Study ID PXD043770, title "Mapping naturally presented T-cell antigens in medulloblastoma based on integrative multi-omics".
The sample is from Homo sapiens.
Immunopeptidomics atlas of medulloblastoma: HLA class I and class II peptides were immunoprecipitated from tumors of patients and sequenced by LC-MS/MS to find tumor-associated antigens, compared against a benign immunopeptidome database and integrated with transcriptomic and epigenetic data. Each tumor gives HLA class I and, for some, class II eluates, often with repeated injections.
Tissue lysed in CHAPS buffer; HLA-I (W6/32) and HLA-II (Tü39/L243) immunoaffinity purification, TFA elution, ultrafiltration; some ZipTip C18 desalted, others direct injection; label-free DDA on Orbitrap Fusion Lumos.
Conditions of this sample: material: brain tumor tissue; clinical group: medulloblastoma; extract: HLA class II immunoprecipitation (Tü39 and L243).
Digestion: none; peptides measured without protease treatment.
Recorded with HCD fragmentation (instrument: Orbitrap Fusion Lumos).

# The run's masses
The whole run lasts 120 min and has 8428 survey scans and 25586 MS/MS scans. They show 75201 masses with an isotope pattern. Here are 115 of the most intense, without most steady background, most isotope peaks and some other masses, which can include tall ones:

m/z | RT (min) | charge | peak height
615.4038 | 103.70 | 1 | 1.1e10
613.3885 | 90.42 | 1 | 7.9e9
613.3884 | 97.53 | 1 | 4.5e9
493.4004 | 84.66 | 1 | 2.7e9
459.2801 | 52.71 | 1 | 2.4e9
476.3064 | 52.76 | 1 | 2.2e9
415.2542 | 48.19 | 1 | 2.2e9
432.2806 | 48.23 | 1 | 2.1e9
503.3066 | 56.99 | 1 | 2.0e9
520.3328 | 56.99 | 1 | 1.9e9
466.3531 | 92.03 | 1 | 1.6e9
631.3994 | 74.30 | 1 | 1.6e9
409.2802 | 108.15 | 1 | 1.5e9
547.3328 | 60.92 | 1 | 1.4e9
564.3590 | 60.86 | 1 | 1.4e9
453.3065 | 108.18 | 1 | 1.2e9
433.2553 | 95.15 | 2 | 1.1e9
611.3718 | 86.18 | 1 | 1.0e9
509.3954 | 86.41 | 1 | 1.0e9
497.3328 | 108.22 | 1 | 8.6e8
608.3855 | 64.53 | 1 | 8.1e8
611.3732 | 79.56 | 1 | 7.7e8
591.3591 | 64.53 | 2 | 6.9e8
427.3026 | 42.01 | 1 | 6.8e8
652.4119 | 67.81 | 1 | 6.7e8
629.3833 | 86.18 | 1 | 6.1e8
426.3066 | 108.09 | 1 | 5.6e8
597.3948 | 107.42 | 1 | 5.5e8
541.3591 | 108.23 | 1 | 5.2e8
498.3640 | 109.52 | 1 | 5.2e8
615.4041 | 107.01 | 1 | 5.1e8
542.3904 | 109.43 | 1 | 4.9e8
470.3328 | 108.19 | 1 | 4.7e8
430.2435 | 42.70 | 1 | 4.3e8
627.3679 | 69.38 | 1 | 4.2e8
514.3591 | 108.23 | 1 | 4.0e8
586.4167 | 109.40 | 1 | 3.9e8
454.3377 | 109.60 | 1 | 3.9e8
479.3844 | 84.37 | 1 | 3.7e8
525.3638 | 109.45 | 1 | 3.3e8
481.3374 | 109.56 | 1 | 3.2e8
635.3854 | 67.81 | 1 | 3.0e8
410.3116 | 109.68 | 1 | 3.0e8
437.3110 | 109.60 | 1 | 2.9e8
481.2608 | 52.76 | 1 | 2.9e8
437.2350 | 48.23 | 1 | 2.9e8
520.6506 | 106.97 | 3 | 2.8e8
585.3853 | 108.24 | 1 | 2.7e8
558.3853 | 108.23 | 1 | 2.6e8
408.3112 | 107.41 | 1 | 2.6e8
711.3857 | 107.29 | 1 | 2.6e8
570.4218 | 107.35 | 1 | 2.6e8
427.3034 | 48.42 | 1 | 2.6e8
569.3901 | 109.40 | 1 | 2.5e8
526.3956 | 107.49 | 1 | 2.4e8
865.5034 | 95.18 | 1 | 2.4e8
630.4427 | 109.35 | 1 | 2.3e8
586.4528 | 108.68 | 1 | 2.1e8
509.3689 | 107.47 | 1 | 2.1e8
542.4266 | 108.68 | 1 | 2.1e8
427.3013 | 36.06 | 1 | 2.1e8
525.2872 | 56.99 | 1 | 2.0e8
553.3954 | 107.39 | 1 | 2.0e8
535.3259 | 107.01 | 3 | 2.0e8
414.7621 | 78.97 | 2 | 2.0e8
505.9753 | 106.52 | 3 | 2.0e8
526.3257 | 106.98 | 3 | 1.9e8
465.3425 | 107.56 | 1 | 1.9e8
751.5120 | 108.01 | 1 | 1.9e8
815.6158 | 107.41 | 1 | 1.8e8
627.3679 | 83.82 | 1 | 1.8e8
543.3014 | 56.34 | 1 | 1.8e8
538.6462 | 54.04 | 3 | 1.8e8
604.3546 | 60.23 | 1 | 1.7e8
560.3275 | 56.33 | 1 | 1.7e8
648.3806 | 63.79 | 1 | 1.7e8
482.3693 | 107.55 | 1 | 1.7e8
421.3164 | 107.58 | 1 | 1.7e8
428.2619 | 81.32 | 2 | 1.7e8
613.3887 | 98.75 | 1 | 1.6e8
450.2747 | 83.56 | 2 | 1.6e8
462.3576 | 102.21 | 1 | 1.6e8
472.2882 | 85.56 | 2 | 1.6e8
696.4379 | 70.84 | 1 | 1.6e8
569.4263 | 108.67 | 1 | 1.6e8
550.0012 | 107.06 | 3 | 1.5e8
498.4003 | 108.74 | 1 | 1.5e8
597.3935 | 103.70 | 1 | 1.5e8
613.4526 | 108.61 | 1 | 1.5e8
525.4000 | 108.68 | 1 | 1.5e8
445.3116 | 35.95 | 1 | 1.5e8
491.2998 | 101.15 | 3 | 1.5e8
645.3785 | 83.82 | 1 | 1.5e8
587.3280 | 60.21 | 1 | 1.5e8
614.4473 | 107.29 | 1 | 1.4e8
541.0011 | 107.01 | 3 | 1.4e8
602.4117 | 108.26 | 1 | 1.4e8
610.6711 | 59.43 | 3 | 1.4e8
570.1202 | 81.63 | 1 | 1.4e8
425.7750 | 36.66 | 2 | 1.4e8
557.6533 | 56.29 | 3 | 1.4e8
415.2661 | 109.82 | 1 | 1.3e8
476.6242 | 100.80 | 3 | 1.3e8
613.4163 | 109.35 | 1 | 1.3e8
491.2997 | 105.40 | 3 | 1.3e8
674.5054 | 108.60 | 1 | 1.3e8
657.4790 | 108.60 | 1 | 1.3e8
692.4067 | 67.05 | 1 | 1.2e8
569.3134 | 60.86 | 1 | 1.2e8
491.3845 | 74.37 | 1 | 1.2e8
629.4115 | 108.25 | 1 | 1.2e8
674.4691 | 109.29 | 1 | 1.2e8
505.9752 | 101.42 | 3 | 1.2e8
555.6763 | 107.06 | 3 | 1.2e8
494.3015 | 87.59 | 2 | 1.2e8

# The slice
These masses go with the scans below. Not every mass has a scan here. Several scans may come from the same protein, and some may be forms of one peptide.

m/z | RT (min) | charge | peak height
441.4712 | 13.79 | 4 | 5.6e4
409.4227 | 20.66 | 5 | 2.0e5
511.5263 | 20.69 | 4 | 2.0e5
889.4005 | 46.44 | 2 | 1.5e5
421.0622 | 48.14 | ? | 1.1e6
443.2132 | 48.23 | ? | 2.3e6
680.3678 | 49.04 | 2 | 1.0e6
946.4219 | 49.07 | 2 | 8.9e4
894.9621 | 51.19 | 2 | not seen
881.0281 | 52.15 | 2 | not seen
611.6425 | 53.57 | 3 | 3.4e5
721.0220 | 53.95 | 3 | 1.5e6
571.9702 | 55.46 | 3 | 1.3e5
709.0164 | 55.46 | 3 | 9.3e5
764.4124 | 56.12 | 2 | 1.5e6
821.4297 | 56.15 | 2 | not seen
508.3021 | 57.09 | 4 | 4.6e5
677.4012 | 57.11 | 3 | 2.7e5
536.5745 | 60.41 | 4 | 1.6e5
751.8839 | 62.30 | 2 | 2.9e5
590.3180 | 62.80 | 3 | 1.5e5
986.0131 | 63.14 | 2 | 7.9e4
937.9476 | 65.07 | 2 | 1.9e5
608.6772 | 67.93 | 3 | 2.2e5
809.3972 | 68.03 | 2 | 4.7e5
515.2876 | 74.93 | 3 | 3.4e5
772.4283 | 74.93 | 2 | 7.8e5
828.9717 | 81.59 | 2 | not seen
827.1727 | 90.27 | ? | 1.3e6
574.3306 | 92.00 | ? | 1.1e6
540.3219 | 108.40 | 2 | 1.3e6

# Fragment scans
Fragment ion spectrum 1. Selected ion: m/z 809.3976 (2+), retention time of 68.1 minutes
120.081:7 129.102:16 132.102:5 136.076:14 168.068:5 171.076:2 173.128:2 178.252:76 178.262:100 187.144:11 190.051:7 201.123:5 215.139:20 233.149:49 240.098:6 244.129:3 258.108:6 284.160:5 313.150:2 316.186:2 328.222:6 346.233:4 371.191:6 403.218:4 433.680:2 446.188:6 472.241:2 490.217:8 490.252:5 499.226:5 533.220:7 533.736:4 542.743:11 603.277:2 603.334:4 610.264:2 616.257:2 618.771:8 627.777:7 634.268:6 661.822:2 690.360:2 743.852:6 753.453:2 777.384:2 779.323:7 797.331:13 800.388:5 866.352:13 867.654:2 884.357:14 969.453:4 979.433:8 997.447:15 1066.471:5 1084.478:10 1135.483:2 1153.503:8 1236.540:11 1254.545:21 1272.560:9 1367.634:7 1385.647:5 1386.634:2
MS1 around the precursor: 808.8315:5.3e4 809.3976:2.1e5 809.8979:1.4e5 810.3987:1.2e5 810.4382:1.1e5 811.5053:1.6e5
Proposed sequence: DSKDSTYSLSSTLTL (prob. 99%)
Protein: Immunoglobulin kappa constant (IGKC, P01834) (or a close relative)
Marked peaks: [(132.102, "y1"), (136.076, "imm. Y"), (173.128, "int(SL-CO)"), (201.123, "int(SL)"), (215.139, "y2-H2O"), (233.149, "y2"), (244.129, "int(KD)"), (313.150, "b3-H2O"), (316.186, "int(TLT)"), (328.222, "y3-H2O"), (346.233, "y3"), (403.218, "int(STLT)"), (433.680, "b8-H2O++"), (446.188, "b4"), (490.217, "b9-H2O++"), (499.226, "b9++"), (533.220, "b5"), (533.736, "b10-H2O++"), (542.743, "b10++"), (603.334, "y6-H2O"), (616.257, "b6-H2O"), (627.777, "b12-H2O++"), (634.268, "b6"), (743.852, "b14++"), (779.323, "b7-H2O"), (797.331, "b7"), (800.388, "p-H2O++"), (866.352, "b8-H2O"), (884.357, "b8"), (969.453, "a9"), (979.433, "b9-H2O"), (997.447, "b9"), (1066.471, "b10-H2O"), (1084.478, "b10"), (1153.503, "b11-H2O"), (1254.545, "b12-H2O"), (1272.560, "b12"), (1367.634, "b13-H2O"), (1385.647, "b13")]

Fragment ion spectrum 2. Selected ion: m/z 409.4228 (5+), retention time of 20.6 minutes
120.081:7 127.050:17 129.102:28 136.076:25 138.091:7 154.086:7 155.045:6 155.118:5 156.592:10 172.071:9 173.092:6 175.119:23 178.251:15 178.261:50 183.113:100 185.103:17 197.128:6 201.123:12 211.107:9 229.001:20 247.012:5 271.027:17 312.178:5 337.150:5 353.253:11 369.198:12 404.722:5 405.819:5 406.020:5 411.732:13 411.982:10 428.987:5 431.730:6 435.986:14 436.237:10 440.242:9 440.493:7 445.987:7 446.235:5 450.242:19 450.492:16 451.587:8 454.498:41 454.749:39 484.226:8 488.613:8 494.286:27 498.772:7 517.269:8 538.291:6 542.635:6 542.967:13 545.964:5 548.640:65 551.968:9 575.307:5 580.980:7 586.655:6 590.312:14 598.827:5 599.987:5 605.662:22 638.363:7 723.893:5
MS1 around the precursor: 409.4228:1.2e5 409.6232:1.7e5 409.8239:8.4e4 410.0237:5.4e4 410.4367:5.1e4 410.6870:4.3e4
Proposed sequence: EVGNYKRTVKRIDDGHR (prob. 99%)
Protein: Protein kinase C and casein kinase substrate in neurons protein 2 (PACSIN2, Q9UNF0) (or a close relative)
Marked peaks: [(136.076, "imm. Y"), (156.592, "y2++"), (175.119, "y1"), (185.103, "y3++"), (201.123, "a2"), (211.107, "b2-H2O"), (312.178, "y2"), (369.198, "y3"), (405.819, "p-H2O^5"), (406.020, "p-NH3^5"), (451.587, "y11+++"), (484.226, "y4"), (494.286, "y12+++"), (498.772, "y8++"), (548.640, "y13+++"), (586.655, "y14+++"), (590.312, "y10-NH3++"), (598.827, "y10++"), (605.662, "y15+++")]

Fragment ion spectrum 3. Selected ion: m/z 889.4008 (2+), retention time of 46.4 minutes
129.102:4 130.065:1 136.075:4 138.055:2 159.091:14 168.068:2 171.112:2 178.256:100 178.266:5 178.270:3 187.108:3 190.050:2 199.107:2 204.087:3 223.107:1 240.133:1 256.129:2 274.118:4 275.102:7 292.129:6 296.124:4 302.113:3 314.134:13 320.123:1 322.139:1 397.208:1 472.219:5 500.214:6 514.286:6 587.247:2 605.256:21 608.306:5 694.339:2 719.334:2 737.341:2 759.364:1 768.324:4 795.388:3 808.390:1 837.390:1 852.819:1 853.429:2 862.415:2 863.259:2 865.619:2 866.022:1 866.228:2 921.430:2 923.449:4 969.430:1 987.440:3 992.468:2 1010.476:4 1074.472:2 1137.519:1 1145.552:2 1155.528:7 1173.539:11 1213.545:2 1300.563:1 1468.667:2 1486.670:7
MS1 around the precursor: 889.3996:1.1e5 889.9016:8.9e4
Proposed sequence: VSSYEKTQSYPTDWS (prob. 99%)
Protein: Protein kinase C and casein kinase substrate in neurons protein 2 (PACSIN2, Q9UNF0)
Marked peaks: [(136.075, "imm. Y"), (159.091, "imm. W"), (187.108, "b2"), (256.129, "b3-H2O"), (274.118, "y2-H2O"), (292.129, "y2"), (296.124, "int(PTD-H2O)"), (314.134, "int(PTD)"), (500.214, "int(PTDW)"), (587.247, "y5-H2O"), (605.256, "y5"), (694.339, "b6"), (768.324, "y6"), (795.388, "b7"), (923.449, "b8"), (992.468, "b9-H2O"), (1010.476, "b9"), (1145.552, "a10"), (1155.528, "b10-H2O"), (1173.539, "b10"), (1468.667, "b13-H2O"), (1486.670, "b13")]

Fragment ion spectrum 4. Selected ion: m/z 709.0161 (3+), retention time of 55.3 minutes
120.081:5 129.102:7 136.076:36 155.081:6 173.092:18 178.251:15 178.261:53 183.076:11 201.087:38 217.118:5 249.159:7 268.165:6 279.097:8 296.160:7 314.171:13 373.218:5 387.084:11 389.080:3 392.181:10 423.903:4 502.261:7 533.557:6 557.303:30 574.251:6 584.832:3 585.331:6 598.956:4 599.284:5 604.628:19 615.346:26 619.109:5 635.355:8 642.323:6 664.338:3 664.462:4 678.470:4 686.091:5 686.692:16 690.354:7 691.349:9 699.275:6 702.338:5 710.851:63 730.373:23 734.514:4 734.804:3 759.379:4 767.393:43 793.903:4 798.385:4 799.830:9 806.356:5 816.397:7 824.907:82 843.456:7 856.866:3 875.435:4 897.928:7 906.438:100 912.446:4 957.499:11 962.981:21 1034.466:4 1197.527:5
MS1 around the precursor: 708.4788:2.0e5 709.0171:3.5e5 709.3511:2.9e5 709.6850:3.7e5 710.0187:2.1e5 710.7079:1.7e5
Proposed sequence: AELGESAPSPKGSSSAALNGPTP (prob. 60%)
Protein: Myosin-binding protein C, cardiac-type (MYBPC3, Q14896), if the peptide is right
Marked peaks: [(173.092, "a2"), (183.076, "b2-H2O"), (201.087, "b2"), (217.118, "y2"), (296.160, "b3-H2O"), (314.171, "b3"), (604.628, "y20+++"), (642.323, "y21+++"), (897.928, "b20-NH3++"), (906.438, "b20++"), (962.981, "y21++")]

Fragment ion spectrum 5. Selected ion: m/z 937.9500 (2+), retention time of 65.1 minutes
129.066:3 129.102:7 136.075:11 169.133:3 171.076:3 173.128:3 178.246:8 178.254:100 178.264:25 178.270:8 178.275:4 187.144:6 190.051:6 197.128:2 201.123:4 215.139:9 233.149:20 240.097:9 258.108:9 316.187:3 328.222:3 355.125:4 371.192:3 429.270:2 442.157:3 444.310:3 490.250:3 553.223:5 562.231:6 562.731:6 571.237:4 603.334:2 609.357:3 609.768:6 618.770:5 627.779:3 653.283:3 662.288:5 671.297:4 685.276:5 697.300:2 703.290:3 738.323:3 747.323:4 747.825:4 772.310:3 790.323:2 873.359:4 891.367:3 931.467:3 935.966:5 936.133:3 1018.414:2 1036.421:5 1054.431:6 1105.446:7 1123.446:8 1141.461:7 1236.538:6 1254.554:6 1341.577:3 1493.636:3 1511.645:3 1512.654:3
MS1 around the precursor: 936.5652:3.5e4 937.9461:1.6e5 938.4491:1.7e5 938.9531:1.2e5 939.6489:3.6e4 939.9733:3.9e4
Compared with scan 1, this peptide measures about 257.10 Da heavier. Shared peaks include scan 1's y2. Shifted by that mass: scan 1's b4 to 703.290 (b6 here), b5 to 790.323 (b7 here), b6 to 891.367 (b8 here), b7 to 1054.431 (b9 here), b8 to 1141.461 (b10 here).
Proposed sequence: EQDSKDSTYSLSSTLTL (prob. 99%)
Protein: Immunoglobulin kappa constant (IGKC, P01834) (or a close relative)
Marked peaks: [(136.075, "imm. Y"), (173.128, "int(SL-CO)"), (201.123, "int(SL)"), (215.139, "y2-H2O"), (233.149, "y2"), (240.097, "b2-H2O"), (258.108, "b2"), (316.187, "int(TLT)"), (328.222, "y3-H2O"), (355.125, "b3-H2O"), (429.270, "y4-H2O"), (442.157, "b4-H2O"), (562.231, "b10-H2O++"), (562.731, "b10-NH3++"), (571.237, "b10++"), (603.334, "y6-H2O"), (618.770, "b11-H2O++"), (627.779, "b11++"), (662.288, "b12-H2O++"), (671.297, "b12++"), (685.276, "b6-H2O"), (703.290, "b6"), (772.310, "b7-H2O"), (790.323, "b7"), (873.359, "b8-H2O"), (891.367, "b8"), (1036.421, "b9-H2O"), (1054.431, "b9"), (1123.446, "b10-H2O"), (1141.461, "b10"), (1236.538, "b11-H2O"), (1254.554, "b11"), (1341.577, "b12"), (1511.645, "b14-H2O"), (1512.654, "b14-NH3")]

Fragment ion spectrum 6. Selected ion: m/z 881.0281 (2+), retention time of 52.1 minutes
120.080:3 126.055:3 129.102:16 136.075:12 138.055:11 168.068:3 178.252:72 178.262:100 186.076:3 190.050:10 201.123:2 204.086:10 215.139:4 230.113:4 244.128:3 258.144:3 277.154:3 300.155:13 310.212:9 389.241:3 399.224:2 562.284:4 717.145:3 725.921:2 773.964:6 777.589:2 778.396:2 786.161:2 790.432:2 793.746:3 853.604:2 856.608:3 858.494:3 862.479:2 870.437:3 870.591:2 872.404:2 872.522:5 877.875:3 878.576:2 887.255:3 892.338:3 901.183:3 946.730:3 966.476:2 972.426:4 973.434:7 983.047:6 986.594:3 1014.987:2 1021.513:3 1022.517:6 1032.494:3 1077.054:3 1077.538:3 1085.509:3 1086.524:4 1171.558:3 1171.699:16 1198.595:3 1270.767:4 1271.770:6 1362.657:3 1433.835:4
Proposed sequence: LTLYVGKKQLVEIEK (prob. 99%)
Protein: Haptoglobin (HP, P00738) (or a close relative)
Marked peaks: [(129.102, "y1-H2O"), (136.075, "imm. Y"), (215.139, "b2"), (258.144, "y2-H2O"), (310.212, "b3-H2O"), (389.241, "y3"), (773.964, "y13++"), (858.494, "y7"), (872.522, "p-NH3++"), (986.594, "y8"), (1171.699, "y10"), (1270.767, "y11"), (1433.835, "y12")]

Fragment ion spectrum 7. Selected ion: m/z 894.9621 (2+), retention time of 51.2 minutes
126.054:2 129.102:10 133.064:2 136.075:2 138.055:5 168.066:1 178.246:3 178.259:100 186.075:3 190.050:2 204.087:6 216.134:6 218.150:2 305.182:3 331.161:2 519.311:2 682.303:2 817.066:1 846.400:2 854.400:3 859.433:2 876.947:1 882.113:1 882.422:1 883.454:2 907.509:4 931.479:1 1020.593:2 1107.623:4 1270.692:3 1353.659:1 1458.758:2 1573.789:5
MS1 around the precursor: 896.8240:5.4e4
Proposed sequence: SKDSTYSLSSTLTLSKA (prob. 99%)
Protein: Immunoglobulin kappa constant (IGKC, P01834) (or a close relative)
Marked peaks: [(136.075, "imm. Y"), (216.134, "b2"), (218.150, "y2"), (305.182, "y3"), (331.161, "b3"), (519.311, "y5"), (682.303, "b6"), (882.422, "b8"), (907.509, "y9"), (1020.593, "y10"), (1107.623, "y11"), (1270.692, "y12"), (1353.659, "b13-H2O"), (1458.758, "y14"), (1573.789, "y15")]

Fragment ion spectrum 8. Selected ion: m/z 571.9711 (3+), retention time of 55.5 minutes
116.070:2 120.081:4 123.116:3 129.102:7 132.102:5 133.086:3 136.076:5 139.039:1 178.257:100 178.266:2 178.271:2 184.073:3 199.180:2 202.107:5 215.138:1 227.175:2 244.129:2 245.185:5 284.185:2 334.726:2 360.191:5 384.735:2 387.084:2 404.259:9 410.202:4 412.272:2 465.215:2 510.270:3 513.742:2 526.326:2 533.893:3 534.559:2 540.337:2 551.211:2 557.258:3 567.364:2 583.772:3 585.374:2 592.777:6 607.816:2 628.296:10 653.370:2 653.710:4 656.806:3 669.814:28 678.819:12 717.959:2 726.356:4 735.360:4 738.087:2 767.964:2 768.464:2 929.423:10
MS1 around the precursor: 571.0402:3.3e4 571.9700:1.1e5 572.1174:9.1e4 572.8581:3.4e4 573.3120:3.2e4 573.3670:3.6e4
Proposed sequence: SSHRNSM[Oxidation]IPSAATLII (prob. 99%)
Protein: Calsyntenin-3 (CLSTN3, Q9BQT9)
Marked peaks: [(132.102, "y1"), (227.175, "y2-H2O"), (244.129, "int(AAT)"), (245.185, "y2"), (465.215, "b8++"), (513.742, "b9++"), (557.258, "b10++"), (583.772, "b11-H2O++"), (592.777, "b11++"), (628.296, "b12++"), (669.814, "b13-H2O++"), (678.819, "b13++"), (726.356, "b14-H2O++"), (735.360, "b14++"), (929.423, "b8")]

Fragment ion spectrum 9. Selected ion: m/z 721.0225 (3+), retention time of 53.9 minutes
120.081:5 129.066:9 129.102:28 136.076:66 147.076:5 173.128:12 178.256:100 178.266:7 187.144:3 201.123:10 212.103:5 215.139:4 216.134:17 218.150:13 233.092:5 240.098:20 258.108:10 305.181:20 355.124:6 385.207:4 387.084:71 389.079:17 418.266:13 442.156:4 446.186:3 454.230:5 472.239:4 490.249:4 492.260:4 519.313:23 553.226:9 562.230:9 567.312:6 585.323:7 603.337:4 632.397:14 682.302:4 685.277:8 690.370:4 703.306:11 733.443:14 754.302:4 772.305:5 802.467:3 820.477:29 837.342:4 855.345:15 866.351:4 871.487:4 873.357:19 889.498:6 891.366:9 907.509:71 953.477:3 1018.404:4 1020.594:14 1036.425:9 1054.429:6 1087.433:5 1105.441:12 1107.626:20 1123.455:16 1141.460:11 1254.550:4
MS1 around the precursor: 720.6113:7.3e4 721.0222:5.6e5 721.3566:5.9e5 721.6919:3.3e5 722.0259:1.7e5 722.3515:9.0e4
Compared with scan 5, the neutral mass is about 286.16 Da heavier. Shared peaks include that scan's b2, b8, b9, b10 and b11. Moved by the same mass: that scan's y2 to 519.313 (y5 here).
Proposed sequence: EQDSKDSTYSLSSTLTLSKA (prob. 99%)
Protein: Immunoglobulin kappa constant (IGKC, P01834) (or a close relative)
Marked peaks: [(136.076, "imm. Y"), (187.144, "int(TL-CO)"), (201.123, "y2-NH3"), (215.139, "int(TL)"), (216.134, "int(SK)"), (218.150, "y2"), (240.098, "b2-H2O"), (258.108, "b2"), (305.181, "y3"), (355.124, "b3-H2O"), (418.266, "y4"), (442.156, "b4-H2O"), (446.186, "b8++"), (519.313, "y5"), (562.230, "b10-H2O++"), (632.397, "y6"), (685.277, "b6-H2O"), (733.443, "y7"), (772.305, "b7-H2O"), (802.467, "y8-H2O"), (820.477, "y8"), (873.357, "b8-H2O"), (889.498, "y9-H2O"), (891.366, "b8"), (907.509, "y9"), (1020.594, "y10"), (1036.425, "b9-H2O"), (1054.429, "b9"), (1107.626, "y11"), (1123.455, "b10-H2O"), (1141.460, "b10"), (1254.550, "b11")]

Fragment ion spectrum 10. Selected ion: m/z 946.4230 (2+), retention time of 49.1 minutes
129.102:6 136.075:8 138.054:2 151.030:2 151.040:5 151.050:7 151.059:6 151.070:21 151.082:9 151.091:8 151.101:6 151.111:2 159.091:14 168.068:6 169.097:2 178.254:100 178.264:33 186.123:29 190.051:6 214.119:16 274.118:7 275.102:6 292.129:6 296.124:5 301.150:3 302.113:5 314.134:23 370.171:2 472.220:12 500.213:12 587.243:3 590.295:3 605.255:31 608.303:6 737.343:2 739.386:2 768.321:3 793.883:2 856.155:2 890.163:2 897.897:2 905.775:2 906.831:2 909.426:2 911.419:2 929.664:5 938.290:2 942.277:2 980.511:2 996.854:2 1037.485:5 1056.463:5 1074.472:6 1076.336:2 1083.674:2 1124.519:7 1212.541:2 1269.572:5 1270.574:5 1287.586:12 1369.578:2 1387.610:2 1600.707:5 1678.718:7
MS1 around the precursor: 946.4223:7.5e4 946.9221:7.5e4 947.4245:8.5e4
Against scan 3, the neutral mass is about 114.04 Da heavier. The peaks in common include that scan's y2, y5 and y6. Moved by the same mass: that scan's b2 to 301.150 (b3 here), b7 to 909.426 (b8 here), b8 to 1037.485 (b9 here), b9 to 1124.519 (b10 here), b10 to 1287.586 (b11 here).
Proposed sequence: NVSSYEKTQSYPTDWS (prob. 99%)
Protein: Protein kinase C and casein kinase substrate in neurons protein 2 (PACSIN2, Q9UNF0)
Marked peaks: [(136.075, "imm. Y"), (159.091, "imm. W"), (186.123, "a2"), (214.119, "b2"), (274.118, "y2-H2O"), (292.129, "y2"), (296.124, "int(PTD-H2O)"), (301.150, "b3"), (314.134, "int(PTD)"), (370.171, "b4-H2O"), (500.213, "int(PTDW)"), (587.243, "y5-H2O"), (605.255, "y5"), (768.321, "y6"), (909.426, "b8"), (1037.485, "b9"), (1124.519, "b10"), (1212.541, "y10"), (1269.572, "b11-H2O"), (1270.574, "b11-H2O isotope"), (1287.586, "b11"), (1600.707, "b14"), (1678.718, "y14")]

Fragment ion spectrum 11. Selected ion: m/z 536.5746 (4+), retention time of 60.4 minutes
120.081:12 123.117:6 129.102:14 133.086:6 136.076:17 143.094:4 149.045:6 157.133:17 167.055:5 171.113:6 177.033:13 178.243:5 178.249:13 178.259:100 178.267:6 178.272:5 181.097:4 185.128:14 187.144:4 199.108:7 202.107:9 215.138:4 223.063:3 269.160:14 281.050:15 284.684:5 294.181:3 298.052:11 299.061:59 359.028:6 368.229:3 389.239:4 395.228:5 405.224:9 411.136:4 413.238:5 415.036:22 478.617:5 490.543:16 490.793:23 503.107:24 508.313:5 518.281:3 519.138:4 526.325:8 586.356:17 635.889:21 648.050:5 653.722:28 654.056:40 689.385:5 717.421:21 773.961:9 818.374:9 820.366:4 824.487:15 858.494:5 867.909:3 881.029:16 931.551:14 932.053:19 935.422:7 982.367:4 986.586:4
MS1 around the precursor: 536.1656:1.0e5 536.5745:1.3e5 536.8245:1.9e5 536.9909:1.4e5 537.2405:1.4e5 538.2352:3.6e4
Compared with scan 6, the neutral mass is about 382.23 Da heavier. Recurring here: scan 6's y3, y7, y8 and y13++.
Proposed sequence: IAPTLTLYVGKKQLVEIEK (prob. 99%)
Protein: Haptoglobin (HP, P00738) (or a close relative)
Marked peaks: [(129.102, "y1-H2O"), (136.076, "imm. Y"), (157.133, "a2"), (185.128, "b2"), (389.239, "y3"), (413.238, "int(PTLT)"), (478.617, "y12+++"), (490.543, "y17++++"), (490.793, "y17++++ isotope"), (518.281, "y4"), (526.325, "int(PTLTL)"), (586.356, "y10++"), (635.889, "y11++"), (653.722, "y17+++"), (654.056, "y17+++ isotope"), (689.385, "int(PTLTLY)"), (717.421, "y12++"), (773.961, "y13++"), (824.487, "y14++"), (858.494, "y7"), (881.029, "y15++"), (931.551, "y16++"), (932.053, "y16++ isotope"), (986.586, "y8")]

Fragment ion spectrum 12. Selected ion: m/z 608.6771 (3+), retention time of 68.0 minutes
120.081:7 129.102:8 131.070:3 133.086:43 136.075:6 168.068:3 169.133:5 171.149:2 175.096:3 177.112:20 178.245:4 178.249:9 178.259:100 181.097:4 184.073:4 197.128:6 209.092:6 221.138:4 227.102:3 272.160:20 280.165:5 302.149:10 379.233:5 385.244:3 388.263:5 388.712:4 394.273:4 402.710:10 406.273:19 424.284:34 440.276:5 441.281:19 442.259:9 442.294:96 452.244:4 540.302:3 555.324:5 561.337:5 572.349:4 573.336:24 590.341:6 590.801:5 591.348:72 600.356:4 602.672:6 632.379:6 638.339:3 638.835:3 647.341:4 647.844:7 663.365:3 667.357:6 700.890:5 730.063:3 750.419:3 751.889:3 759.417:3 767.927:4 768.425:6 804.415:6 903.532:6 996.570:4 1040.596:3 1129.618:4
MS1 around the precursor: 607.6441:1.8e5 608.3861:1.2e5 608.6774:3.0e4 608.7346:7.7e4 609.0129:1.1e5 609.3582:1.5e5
Proposed sequence: QPVVFNHVYNIKLPVG (prob. 90%)
Protein: Tenascin (TNC, P24821)
Marked peaks: [(120.081, "imm. F"), (136.075, "imm. Y"), (209.092, "b2-NH3"), (272.160, "y3"), (385.244, "y4"), (402.710, "b7-H2O++"), (452.244, "b8-H2O++"), (590.801, "b10-H2O++"), (602.672, "p-H2O+++"), (647.341, "b11-H2O++"), (647.844, "b11-H2O++ isotope"), (667.357, "b6-H2O"), (700.890, "y12++"), (750.419, "y13++"), (767.927, "b13-H2O++"), (768.425, "b13-NH3++"), (804.415, "b7-H2O"), (903.532, "y8")]

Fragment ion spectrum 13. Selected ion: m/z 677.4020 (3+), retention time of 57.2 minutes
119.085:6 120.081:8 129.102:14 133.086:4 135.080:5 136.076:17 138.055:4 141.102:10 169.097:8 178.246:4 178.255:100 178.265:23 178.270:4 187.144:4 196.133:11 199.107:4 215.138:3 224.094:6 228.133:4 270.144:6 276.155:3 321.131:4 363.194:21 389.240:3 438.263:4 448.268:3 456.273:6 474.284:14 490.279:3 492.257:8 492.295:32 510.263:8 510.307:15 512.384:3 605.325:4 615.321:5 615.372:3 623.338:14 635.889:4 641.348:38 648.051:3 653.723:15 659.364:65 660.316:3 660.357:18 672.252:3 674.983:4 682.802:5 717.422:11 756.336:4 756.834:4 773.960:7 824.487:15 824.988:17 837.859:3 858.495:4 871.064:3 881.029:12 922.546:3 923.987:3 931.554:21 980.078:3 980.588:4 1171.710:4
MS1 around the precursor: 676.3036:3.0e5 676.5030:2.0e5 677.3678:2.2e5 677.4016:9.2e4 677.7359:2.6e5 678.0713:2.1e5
Relative to scan 11, this peptide measures about 113.09 Da lighter. Recurring here: scan 11's y7, y11++, y12++, y13++, y14++, y15++, y16++ and y17+++.
Proposed sequence: APTLTLYVGKKQLVEIEK (prob. 99%)
Protein: Haptoglobin (HP, P00738) (or a close relative)
Marked peaks: [(129.102, "y1-H2O"), (136.076, "imm. Y"), (141.102, "a2"), (169.097, "b2"), (270.144, "b3"), (276.155, "y2"), (389.240, "y3"), (635.889, "y11++"), (653.723, "y17+++"), (717.422, "y12++"), (773.960, "y13++"), (824.487, "y14++"), (824.988, "y14++ isotope"), (858.495, "y7"), (881.029, "y15++"), (922.546, "y16-H2O++"), (931.554, "y16++"), (980.078, "y17++"), (980.588, "y17++ isotope"), (1171.710, "y10")]

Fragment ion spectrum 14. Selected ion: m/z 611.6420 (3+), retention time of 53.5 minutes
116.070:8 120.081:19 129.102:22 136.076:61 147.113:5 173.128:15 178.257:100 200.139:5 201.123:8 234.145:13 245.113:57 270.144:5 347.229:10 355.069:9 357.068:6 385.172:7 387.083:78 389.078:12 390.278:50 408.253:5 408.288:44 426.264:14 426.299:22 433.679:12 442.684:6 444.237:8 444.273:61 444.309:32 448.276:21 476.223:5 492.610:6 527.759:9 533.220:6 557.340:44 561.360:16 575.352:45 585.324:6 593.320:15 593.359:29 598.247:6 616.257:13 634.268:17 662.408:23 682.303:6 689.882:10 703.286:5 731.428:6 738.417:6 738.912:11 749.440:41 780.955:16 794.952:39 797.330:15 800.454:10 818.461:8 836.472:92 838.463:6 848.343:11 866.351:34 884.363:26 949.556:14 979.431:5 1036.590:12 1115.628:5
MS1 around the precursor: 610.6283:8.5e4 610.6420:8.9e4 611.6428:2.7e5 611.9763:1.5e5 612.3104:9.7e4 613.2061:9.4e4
Relative to scan 1, the neutral mass is about 215.12 Da heavier. The peaks in common include scan 1's b5, b6, b7 and b8. Moved by the same mass: that scan's y1 to 347.229 (y3 here), y2 to 448.276 (y4 here), y3 to 561.360 (y5 here).
Proposed sequence: DSKDSTYSLSSTLTLSK (prob. 99%)
Protein: Immunoglobulin kappa constant (IGKC, P01834) (or a close relative)
Marked peaks: [(129.102, "y1-H2O"), (136.076, "imm. Y"), (147.113, "y1"), (234.145, "y2"), (347.229, "y3"), (433.679, "b8-H2O++"), (442.684, "b8++"), (448.276, "y4"), (533.220, "b5"), (561.360, "y5"), (616.257, "b6-H2O"), (634.268, "b6"), (662.408, "y6"), (731.428, "y7-H2O"), (749.440, "y7"), (797.330, "b7"), (818.461, "y8-H2O"), (836.472, "y8"), (866.351, "b8-H2O"), (884.363, "b8"), (949.556, "y9"), (979.431, "b9-H2O"), (1036.590, "y10")]

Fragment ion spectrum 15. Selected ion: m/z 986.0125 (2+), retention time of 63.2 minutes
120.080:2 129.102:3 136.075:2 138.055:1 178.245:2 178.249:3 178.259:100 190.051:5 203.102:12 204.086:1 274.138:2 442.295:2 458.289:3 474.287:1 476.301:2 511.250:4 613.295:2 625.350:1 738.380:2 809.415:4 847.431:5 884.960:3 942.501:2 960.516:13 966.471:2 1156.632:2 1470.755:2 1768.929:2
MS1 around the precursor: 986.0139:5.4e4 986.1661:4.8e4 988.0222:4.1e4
Proposed sequence: ELNGAYKAIPVAQDLNAPS (prob. 90%)
Protein: Osteopontin (SPP1, P10451)
Marked peaks: [(136.075, "imm. Y"), (203.102, "y2"), (274.138, "y3"), (511.250, "int(PVAQD)"), (847.431, "b8"), (884.960, "b17++"), (942.501, "b9-H2O"), (960.516, "b9"), (1156.632, "b11"), (1470.755, "b14"), (1768.929, "b17")]

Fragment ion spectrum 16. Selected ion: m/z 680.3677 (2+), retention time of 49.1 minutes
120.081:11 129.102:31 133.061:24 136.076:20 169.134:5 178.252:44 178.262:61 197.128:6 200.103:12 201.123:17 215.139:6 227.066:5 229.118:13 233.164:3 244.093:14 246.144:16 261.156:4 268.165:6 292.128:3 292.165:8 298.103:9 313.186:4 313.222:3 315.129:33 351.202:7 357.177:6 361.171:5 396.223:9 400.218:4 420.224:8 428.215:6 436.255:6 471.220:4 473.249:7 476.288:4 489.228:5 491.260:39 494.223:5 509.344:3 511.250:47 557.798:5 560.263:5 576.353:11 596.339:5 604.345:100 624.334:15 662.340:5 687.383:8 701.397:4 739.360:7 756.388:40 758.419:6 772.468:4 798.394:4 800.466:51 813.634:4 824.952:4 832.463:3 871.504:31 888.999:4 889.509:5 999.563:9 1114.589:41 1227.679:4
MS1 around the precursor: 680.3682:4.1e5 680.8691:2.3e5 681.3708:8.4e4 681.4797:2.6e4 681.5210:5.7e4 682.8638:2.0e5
Proposed sequence: GAYKAIPVAQDLN (prob. 99%)
Protein: Osteopontin (SPP1, P10451)
Marked peaks: [(133.061, "y1"), (136.076, "imm. Y"), (169.134, "int(PV-CO)"), (197.128, "int(PV)"), (200.103, "int(AQ)"), (229.118, "y2-NH3"), (244.093, "int(QD)"), (246.144, "y2"), (268.165, "int(PVA)"), (292.128, "b3"), (292.165, "int(YK)"), (313.222, "int(KAI)"), (315.129, "int(AQD)"), (351.202, "b7++"), (357.177, "int(QDL)"), (361.171, "y3"), (396.223, "int(PVAQ)"), (420.224, "b4"), (428.215, "int(AQDL)"), (436.255, "b9++"), (471.220, "y4-H2O"), (473.249, "b5-H2O"), (476.288, "int(YKAI)"), (489.228, "y4"), (491.260, "b5"), (511.250, "int(PVAQD)"), (557.798, "b11++"), (560.263, "y5"), (576.353, "a6"), (604.345, "b6"), (624.334, "int(PVAQDL)"), (701.397, "b7"), (739.360, "y7-NH3"), (756.388, "y7"), (772.468, "a8"), (800.466, "b8"), (871.504, "b9"), (999.563, "b10"), (1114.589, "b11"), (1227.679, "b12")]

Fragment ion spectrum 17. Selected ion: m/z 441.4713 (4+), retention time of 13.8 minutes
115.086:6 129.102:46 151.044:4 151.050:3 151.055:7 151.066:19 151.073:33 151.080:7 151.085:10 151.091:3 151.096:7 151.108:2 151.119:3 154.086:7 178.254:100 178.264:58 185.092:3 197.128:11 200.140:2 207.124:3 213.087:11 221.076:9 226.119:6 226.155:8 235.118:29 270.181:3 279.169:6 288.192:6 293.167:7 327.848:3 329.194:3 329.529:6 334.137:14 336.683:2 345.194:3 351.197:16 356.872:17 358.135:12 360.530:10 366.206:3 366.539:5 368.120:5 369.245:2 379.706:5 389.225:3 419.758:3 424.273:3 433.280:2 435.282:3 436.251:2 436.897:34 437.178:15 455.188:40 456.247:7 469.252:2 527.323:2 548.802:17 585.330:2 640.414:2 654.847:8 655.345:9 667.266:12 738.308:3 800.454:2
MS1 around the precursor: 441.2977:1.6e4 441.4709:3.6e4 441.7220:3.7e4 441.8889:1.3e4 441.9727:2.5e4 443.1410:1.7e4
Proposed sequence: no peptide assigned

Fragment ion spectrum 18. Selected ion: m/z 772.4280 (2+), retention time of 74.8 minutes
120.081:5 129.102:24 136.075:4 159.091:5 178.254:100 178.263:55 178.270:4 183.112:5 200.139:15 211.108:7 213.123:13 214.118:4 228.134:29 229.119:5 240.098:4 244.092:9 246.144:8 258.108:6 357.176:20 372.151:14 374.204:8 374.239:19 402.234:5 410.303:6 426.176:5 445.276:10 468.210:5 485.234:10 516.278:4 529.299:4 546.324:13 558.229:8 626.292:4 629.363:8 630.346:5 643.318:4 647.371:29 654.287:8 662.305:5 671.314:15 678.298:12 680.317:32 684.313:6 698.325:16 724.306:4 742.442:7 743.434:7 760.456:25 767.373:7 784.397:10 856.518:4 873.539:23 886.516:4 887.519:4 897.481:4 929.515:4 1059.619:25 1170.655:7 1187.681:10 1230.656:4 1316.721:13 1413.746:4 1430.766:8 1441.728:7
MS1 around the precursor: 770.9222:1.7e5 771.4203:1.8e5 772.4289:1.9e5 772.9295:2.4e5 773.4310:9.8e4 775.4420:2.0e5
Proposed sequence: INEQWLLTTAKNL (prob. 99%)
Protein: Haptoglobin (HP, P00738) (or a close relative)
Marked peaks: [(159.091, "imm. W"), (200.139, "a2"), (211.108, "b2-NH3"), (228.134, "b2"), (229.119, "y2-NH3"), (240.098, "int(EQ-H2O)"), (244.092, "int(NE)"), (246.144, "y2"), (258.108, "int(EQ)"), (357.176, "b3"), (372.151, "int(NEQ)"), (374.239, "y3"), (402.234, "int(TTAK)"), (445.276, "y4"), (468.210, "b4-NH3"), (485.234, "b4"), (529.299, "y5-NH3"), (546.324, "y5"), (558.229, "int(NEQW)"), (629.363, "y6-H2O"), (630.346, "y6-NH3"), (643.318, "a5"), (647.371, "y6"), (654.287, "b5-NH3"), (671.314, "b5"), (742.442, "y7-H2O"), (743.434, "y7-NH3"), (760.456, "y7"), (767.373, "b6-NH3"), (784.397, "b6"), (856.518, "y8-NH3"), (873.539, "y8"), (897.481, "b7"), (1059.619, "y9"), (1170.655, "y10-NH3"), (1187.681, "y10"), (1316.721, "y11"), (1413.746, "y12-NH3"), (1430.766, "y12")]

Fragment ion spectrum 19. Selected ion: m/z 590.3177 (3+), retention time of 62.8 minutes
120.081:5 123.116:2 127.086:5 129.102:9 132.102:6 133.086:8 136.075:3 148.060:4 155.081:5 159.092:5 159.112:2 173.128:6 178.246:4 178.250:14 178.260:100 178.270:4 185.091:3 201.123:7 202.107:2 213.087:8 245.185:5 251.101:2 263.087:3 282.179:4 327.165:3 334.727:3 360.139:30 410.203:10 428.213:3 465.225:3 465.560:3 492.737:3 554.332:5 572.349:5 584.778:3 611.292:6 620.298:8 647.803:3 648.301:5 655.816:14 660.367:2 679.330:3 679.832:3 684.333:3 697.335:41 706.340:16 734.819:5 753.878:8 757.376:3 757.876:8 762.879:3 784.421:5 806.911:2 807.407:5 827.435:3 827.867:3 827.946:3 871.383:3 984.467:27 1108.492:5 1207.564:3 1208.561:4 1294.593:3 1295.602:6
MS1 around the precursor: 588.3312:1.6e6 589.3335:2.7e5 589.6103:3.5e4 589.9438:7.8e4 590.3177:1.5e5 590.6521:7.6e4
Against scan 8, the neutral mass is about 55.04 Da heavier. Recurring here: scan 8's y1 and y2. Shifted by that mass, divided by the ion's charge: that scan's b8 to 984.467 (b9 here), b8++ to 492.737 (b9++ here), b10++ to 584.778 (b11++ here), b11++ to 620.298 (b12++ here), b12++ to 655.816 (b13++ here).
Proposed sequence: ASSHRNSMIPSAATLII (prob. 99%)
Protein: Calsyntenin-3 (CLSTN3, Q9BQT9)
Marked peaks: [(132.102, "y1"), (245.185, "y2"), (327.165, "int(PSAA)"), (428.213, "int(PSAAT)"), (492.737, "b9++"), (584.778, "b11++"), (611.292, "b12-H2O++"), (620.298, "b12++"), (655.816, "b13++"), (697.335, "b14-H2O++"), (706.340, "b14++"), (753.878, "b15-H2O++"), (762.879, "b15++"), (871.383, "b8"), (984.467, "b9")]

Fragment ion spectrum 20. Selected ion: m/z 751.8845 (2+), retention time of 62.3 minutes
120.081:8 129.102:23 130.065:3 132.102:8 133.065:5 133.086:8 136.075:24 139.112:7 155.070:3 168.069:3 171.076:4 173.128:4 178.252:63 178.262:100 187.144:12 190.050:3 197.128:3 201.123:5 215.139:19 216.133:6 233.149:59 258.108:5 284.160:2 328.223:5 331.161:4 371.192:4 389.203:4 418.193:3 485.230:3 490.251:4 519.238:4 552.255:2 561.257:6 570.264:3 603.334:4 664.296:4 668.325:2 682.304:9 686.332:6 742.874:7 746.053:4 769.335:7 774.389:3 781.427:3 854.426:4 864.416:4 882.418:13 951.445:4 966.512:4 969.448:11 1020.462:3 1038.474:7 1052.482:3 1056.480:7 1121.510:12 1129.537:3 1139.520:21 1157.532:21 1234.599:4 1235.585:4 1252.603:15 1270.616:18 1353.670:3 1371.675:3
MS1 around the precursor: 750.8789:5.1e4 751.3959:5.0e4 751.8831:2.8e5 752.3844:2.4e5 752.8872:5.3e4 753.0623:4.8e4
Relative to scan 1, this peptide measures about 115.03 Da lighter. The peaks in common include scan 1's y1 and y2. Shifted by that mass: that scan's b4 to 331.161 (b3 here), b5 to 418.193 (b4 here), b6 to 519.238 (b5 here), b7 to 682.304 (b6 here), b8 to 769.335 (b7 here).
Proposed sequence: SKDSTYSLSSTLTL (prob. 99%)
Protein: Immunoglobulin kappa constant (IGKC, P01834) (or a close relative)
Marked peaks: [(132.102, "y1"), (136.075, "imm. Y"), (173.128, "int(SL-CO)"), (201.123, "int(SL)"), (215.139, "y2-H2O"), (216.133, "b2"), (233.149, "y2"), (328.223, "y3-H2O"), (331.161, "b3"), (389.203, "int(LSST)"), (418.193, "b4"), (485.230, "b9++"), (519.238, "b5"), (570.264, "b11-H2O++"), (603.334, "y6-H2O"), (664.296, "b6-H2O"), (682.304, "b6"), (686.332, "b13++"), (742.874, "p-H2O++"), (769.335, "b7"), (854.426, "a8"), (864.416, "b8-H2O"), (882.418, "b8"), (951.445, "b9-H2O"), (966.512, "y9-H2O"), (969.448, "b9"), (1038.474, "b10-H2O"), (1056.480, "b10"), (1129.537, "a11"), (1139.520, "b11-H2O"), (1157.532, "b11"), (1252.603, "b12-H2O"), (1270.616, "b12"), (1371.675, "b13")]

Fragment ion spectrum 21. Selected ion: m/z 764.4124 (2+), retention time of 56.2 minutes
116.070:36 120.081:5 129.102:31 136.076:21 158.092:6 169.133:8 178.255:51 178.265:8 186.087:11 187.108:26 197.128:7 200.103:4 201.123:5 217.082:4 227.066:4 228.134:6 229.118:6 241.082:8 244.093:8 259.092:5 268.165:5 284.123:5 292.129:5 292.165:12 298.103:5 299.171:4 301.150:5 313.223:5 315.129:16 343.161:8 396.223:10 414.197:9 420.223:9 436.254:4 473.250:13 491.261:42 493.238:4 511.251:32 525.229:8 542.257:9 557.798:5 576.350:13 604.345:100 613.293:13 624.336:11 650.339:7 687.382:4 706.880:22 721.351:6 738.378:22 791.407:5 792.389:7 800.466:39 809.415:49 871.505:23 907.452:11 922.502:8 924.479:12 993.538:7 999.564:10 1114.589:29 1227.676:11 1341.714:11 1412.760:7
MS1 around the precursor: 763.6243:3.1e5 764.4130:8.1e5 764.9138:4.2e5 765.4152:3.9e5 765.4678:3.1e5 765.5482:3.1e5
Compared with scan 16, the neutral mass is about 168.09 Da heavier. The peaks in common include that scan's b6, b8, b9, b9++, b10, b11, b11++ and b12. Shifted by that mass: that scan's y1 to 301.150 (y3 here), y7 to 924.479 (y9 here).
Proposed sequence: GAYKAIPVAQDLNAP (prob. 99%)
Protein: Osteopontin (SPP1, P10451)
Marked peaks: [(116.070, "y1"), (136.076, "imm. Y"), (158.092, "int(NA-CO)"), (169.133, "int(PV-CO)"), (186.087, "int(NA)"), (187.108, "y2"), (197.128, "int(PV)"), (200.103, "int(AQ)"), (201.123, "int(DL-CO)"), (228.134, "int(LN)"), (229.118, "int(DL)"), (244.093, "int(QD)"), (268.165, "int(PVA)"), (284.123, "y3-NH3"), (292.129, "b3"), (292.165, "int(YK)"), (299.171, "int(VAQ)"), (301.150, "y3"), (313.223, "int(KAI)"), (315.129, "int(AQD)"), (343.161, "int(DLN)"), (396.223, "y4-H2O"), (414.197, "int(VAQD)"), (420.223, "b4"), (436.254, "b9++"), (473.250, "b5-H2O"), (491.261, "b5"), (511.251, "y5-H2O"), (557.798, "b11++"), (576.350, "a6"), (604.345, "b6"), (624.336, "int(PVAQDL)"), (706.880, "b14++"), (800.466, "b8"), (809.415, "y8-H2O"), (871.505, "b9"), (907.452, "y9-NH3"), (924.479, "y9"), (999.564, "b10"), (1114.589, "b11"), (1227.676, "b12"), (1341.714, "b13"), (1412.760, "b14")]

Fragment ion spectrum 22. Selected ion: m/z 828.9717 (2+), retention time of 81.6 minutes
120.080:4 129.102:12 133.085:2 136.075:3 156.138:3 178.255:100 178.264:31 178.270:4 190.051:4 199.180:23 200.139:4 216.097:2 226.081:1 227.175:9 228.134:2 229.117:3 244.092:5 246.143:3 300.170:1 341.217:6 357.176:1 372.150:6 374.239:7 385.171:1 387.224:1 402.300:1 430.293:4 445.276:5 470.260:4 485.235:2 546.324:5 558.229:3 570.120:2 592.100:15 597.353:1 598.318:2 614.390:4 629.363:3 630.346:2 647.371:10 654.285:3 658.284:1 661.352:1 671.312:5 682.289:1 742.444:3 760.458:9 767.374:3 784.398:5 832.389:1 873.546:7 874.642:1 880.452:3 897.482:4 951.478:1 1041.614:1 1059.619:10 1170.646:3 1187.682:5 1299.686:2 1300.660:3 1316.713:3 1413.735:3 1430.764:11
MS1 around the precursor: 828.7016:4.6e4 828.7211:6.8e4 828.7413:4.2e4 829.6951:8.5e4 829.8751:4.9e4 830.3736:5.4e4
Compared with scan 18, the neutral mass is about 113.09 Da heavier. The peaks in common include that scan's y5, y6, y7, y8, y9, y10, y11 and y12. Moved by the same mass: scan 18's b2 to 341.217 (b3 here), b3 to 470.260 (b4 here), b4 to 598.318 (b5 here), b5 to 784.398 (b6 here), b6 to 897.482 (b7 here).
Proposed sequence: LINEQWLLTTAKNL (prob. 99%)
Protein: Haptoglobin (HP, P00738) (or a close relative)
Marked peaks: [(199.180, "a2"), (227.175, "b2"), (228.134, "y2-H2O"), (229.117, "y2-NH3"), (246.143, "y2"), (341.217, "b3"), (357.176, "int(INE)"), (372.150, "int(NEQ)"), (374.239, "y3"), (387.224, "int(LTTA)"), (445.276, "y4"), (470.260, "b4"), (485.235, "int(INEQ)"), (546.324, "y5"), (558.229, "int(NEQW)"), (598.318, "b5"), (629.363, "y6-H2O"), (630.346, "y6-NH3"), (647.371, "y6"), (742.444, "y7-H2O"), (760.458, "y7"), (767.374, "b6-NH3"), (784.398, "b6"), (873.546, "y8"), (880.452, "b7-NH3"), (897.482, "b7"), (1041.614, "y9-H2O"), (1059.619, "y9"), (1170.646, "y10-NH3"), (1187.682, "y10"), (1299.686, "y11-NH3"), (1316.713, "y11"), (1413.735, "y12-NH3"), (1430.764, "y12")]

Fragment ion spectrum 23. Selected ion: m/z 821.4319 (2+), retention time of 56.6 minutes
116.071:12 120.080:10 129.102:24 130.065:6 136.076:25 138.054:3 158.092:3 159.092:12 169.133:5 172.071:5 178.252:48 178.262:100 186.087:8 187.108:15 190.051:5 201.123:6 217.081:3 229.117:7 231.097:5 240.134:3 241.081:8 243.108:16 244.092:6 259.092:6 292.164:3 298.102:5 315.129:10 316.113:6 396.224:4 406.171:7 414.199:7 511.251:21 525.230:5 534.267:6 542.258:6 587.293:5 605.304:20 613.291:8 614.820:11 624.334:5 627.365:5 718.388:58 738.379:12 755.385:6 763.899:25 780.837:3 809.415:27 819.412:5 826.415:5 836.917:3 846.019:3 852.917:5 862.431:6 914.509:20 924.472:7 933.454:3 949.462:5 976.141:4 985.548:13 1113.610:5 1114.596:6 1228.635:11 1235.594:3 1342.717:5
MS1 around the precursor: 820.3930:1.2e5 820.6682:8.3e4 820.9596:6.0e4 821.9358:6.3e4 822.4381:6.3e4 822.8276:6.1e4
Relative to scan 21, this peptide measures about 114.04 Da heavier. Shared peaks include scan 21's y1, y2 and y9. Moved by the same mass: scan 21's b3 to 406.171 (b4 here), b4 to 534.267 (b5 here), b5 to 605.304 (b6 here), b6 to 718.388 (b7 here), b8 to 914.509 (b9 here).
Proposed sequence: NGAYKAIPVAQDLNAP (prob. 99%)
Protein: Osteopontin (SPP1, P10451)
Marked peaks: [(116.071, "y1"), (136.076, "imm. Y"), (158.092, "int(NA-CO)"), (172.071, "b2"), (186.087, "int(NA)"), (187.108, "y2"), (201.123, "int(DL-CO)"), (229.117, "int(DL)"), (243.108, "b3"), (244.092, "int(QD)"), (292.164, "int(YK)"), (315.129, "int(AQD)"), (396.224, "y4-H2O"), (406.171, "b4"), (414.199, "int(VAQD)"), (511.251, "y5-H2O"), (534.267, "b5"), (587.293, "b6-H2O"), (605.304, "b6"), (614.820, "b12++"), (624.334, "int(PVAQDL)"), (718.388, "b7"), (755.385, "b15-NH3++"), (763.899, "b15++"), (809.415, "y8-H2O"), (914.509, "b9"), (924.472, "y9"), (985.548, "b10"), (1113.610, "b11"), (1228.635, "b12")]

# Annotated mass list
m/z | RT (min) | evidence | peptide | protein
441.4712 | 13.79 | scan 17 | no label | -
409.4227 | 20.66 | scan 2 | EVGNYKRTVKRIDDGHR | PACSIN2 (or a close relative)
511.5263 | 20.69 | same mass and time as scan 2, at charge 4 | EVGNYKRTVKRIDDGHR | PACSIN2 (or a close relative)
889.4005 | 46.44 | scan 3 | VSSYEKTQSYPTDWS | PACSIN2
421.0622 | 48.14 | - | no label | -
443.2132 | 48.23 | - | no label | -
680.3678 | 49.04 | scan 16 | GAYKAIPVAQDLN | SPP1
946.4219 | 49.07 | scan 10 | NVSSYEKTQSYPTDWS | PACSIN2
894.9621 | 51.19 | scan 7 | SKDSTYSLSSTLTLSKA | IGKC (or a close relative)
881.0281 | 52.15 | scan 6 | LTLYVGKKQLVEIEK | HP (or a close relative)
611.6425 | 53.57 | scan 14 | DSKDSTYSLSSTLTLSK | IGKC (or a close relative)
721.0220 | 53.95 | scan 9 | EQDSKDSTYSLSSTLTLSKA | IGKC (or a close relative)
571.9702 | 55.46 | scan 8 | SSHRNSM[Oxidation]IPSAATLII | CLSTN3
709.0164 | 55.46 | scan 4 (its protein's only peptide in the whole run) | AELGESAPSPKGSSSAALNGPTP (uncertain) | MYBPC3, if the peptide is right (rests on one peptide)
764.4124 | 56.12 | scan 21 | GAYKAIPVAQDLNAP | SPP1
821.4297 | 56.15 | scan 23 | NGAYKAIPVAQDLNAP | SPP1
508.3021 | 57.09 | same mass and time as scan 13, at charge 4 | APTLTLYVGKKQLVEIEK | HP (or a close relative)
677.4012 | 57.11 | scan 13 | APTLTLYVGKKQLVEIEK | HP (or a close relative)
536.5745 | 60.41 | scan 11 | IAPTLTLYVGKKQLVEIEK | HP (or a close relative)
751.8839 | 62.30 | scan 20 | SKDSTYSLSSTLTL | IGKC (or a close relative)
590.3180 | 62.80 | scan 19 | ASSHRNSMIPSAATLII | CLSTN3
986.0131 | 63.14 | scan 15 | ELNGAYKAIPVAQDLNAPS | SPP1
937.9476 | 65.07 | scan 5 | EQDSKDSTYSLSSTLTL | IGKC (or a close relative)
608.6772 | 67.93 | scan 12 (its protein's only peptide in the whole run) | QPVVFNHVYNIKLPVG | TNC (rests on one peptide)
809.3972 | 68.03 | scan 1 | DSKDSTYSLSSTLTL | IGKC (or a close relative)
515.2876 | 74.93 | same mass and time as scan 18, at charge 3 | INEQWLLTTAKNL | HP (or a close relative)
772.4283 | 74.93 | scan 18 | INEQWLLTTAKNL | HP (or a close relative)
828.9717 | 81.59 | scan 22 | LINEQWLLTTAKNL | HP (or a close relative)
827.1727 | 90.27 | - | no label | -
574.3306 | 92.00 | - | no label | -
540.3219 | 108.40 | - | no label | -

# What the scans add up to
- Scans 1, 5, 7, 9, 14 and 20: 6 peptides of Immunoglobulin kappa constant (IGKC, P01834). These scans cover residues 58-77 of its 107 residues. Each could also come from a close relative.
- Scans 2, 3 and 10: 3 peptides of Protein kinase C and casein kinase substrate in neurons protein 2 (PACSIN2, Q9UNF0). These scans cover residues 20-36 and 384-399 of its 486 residues. 1 of the peptides could also come from a close relative.
- Scans 6, 11, 13, 18 and 22: 5 peptides of Haptoglobin (HP, P00738). These scans cover residues 191-204 and 217-235 of its 406 residues. Each could also come from a close relative.
- Scans 8 and 19: 2 peptides of Calsyntenin-3 (CLSTN3, Q9BQT9). These scans cover residues 836-852 of its 956 residues.
- Scans 15, 16, 21 and 23: 4 peptides of Osteopontin (SPP1, P10451). These scans cover residues 197-215 of its 314 residues.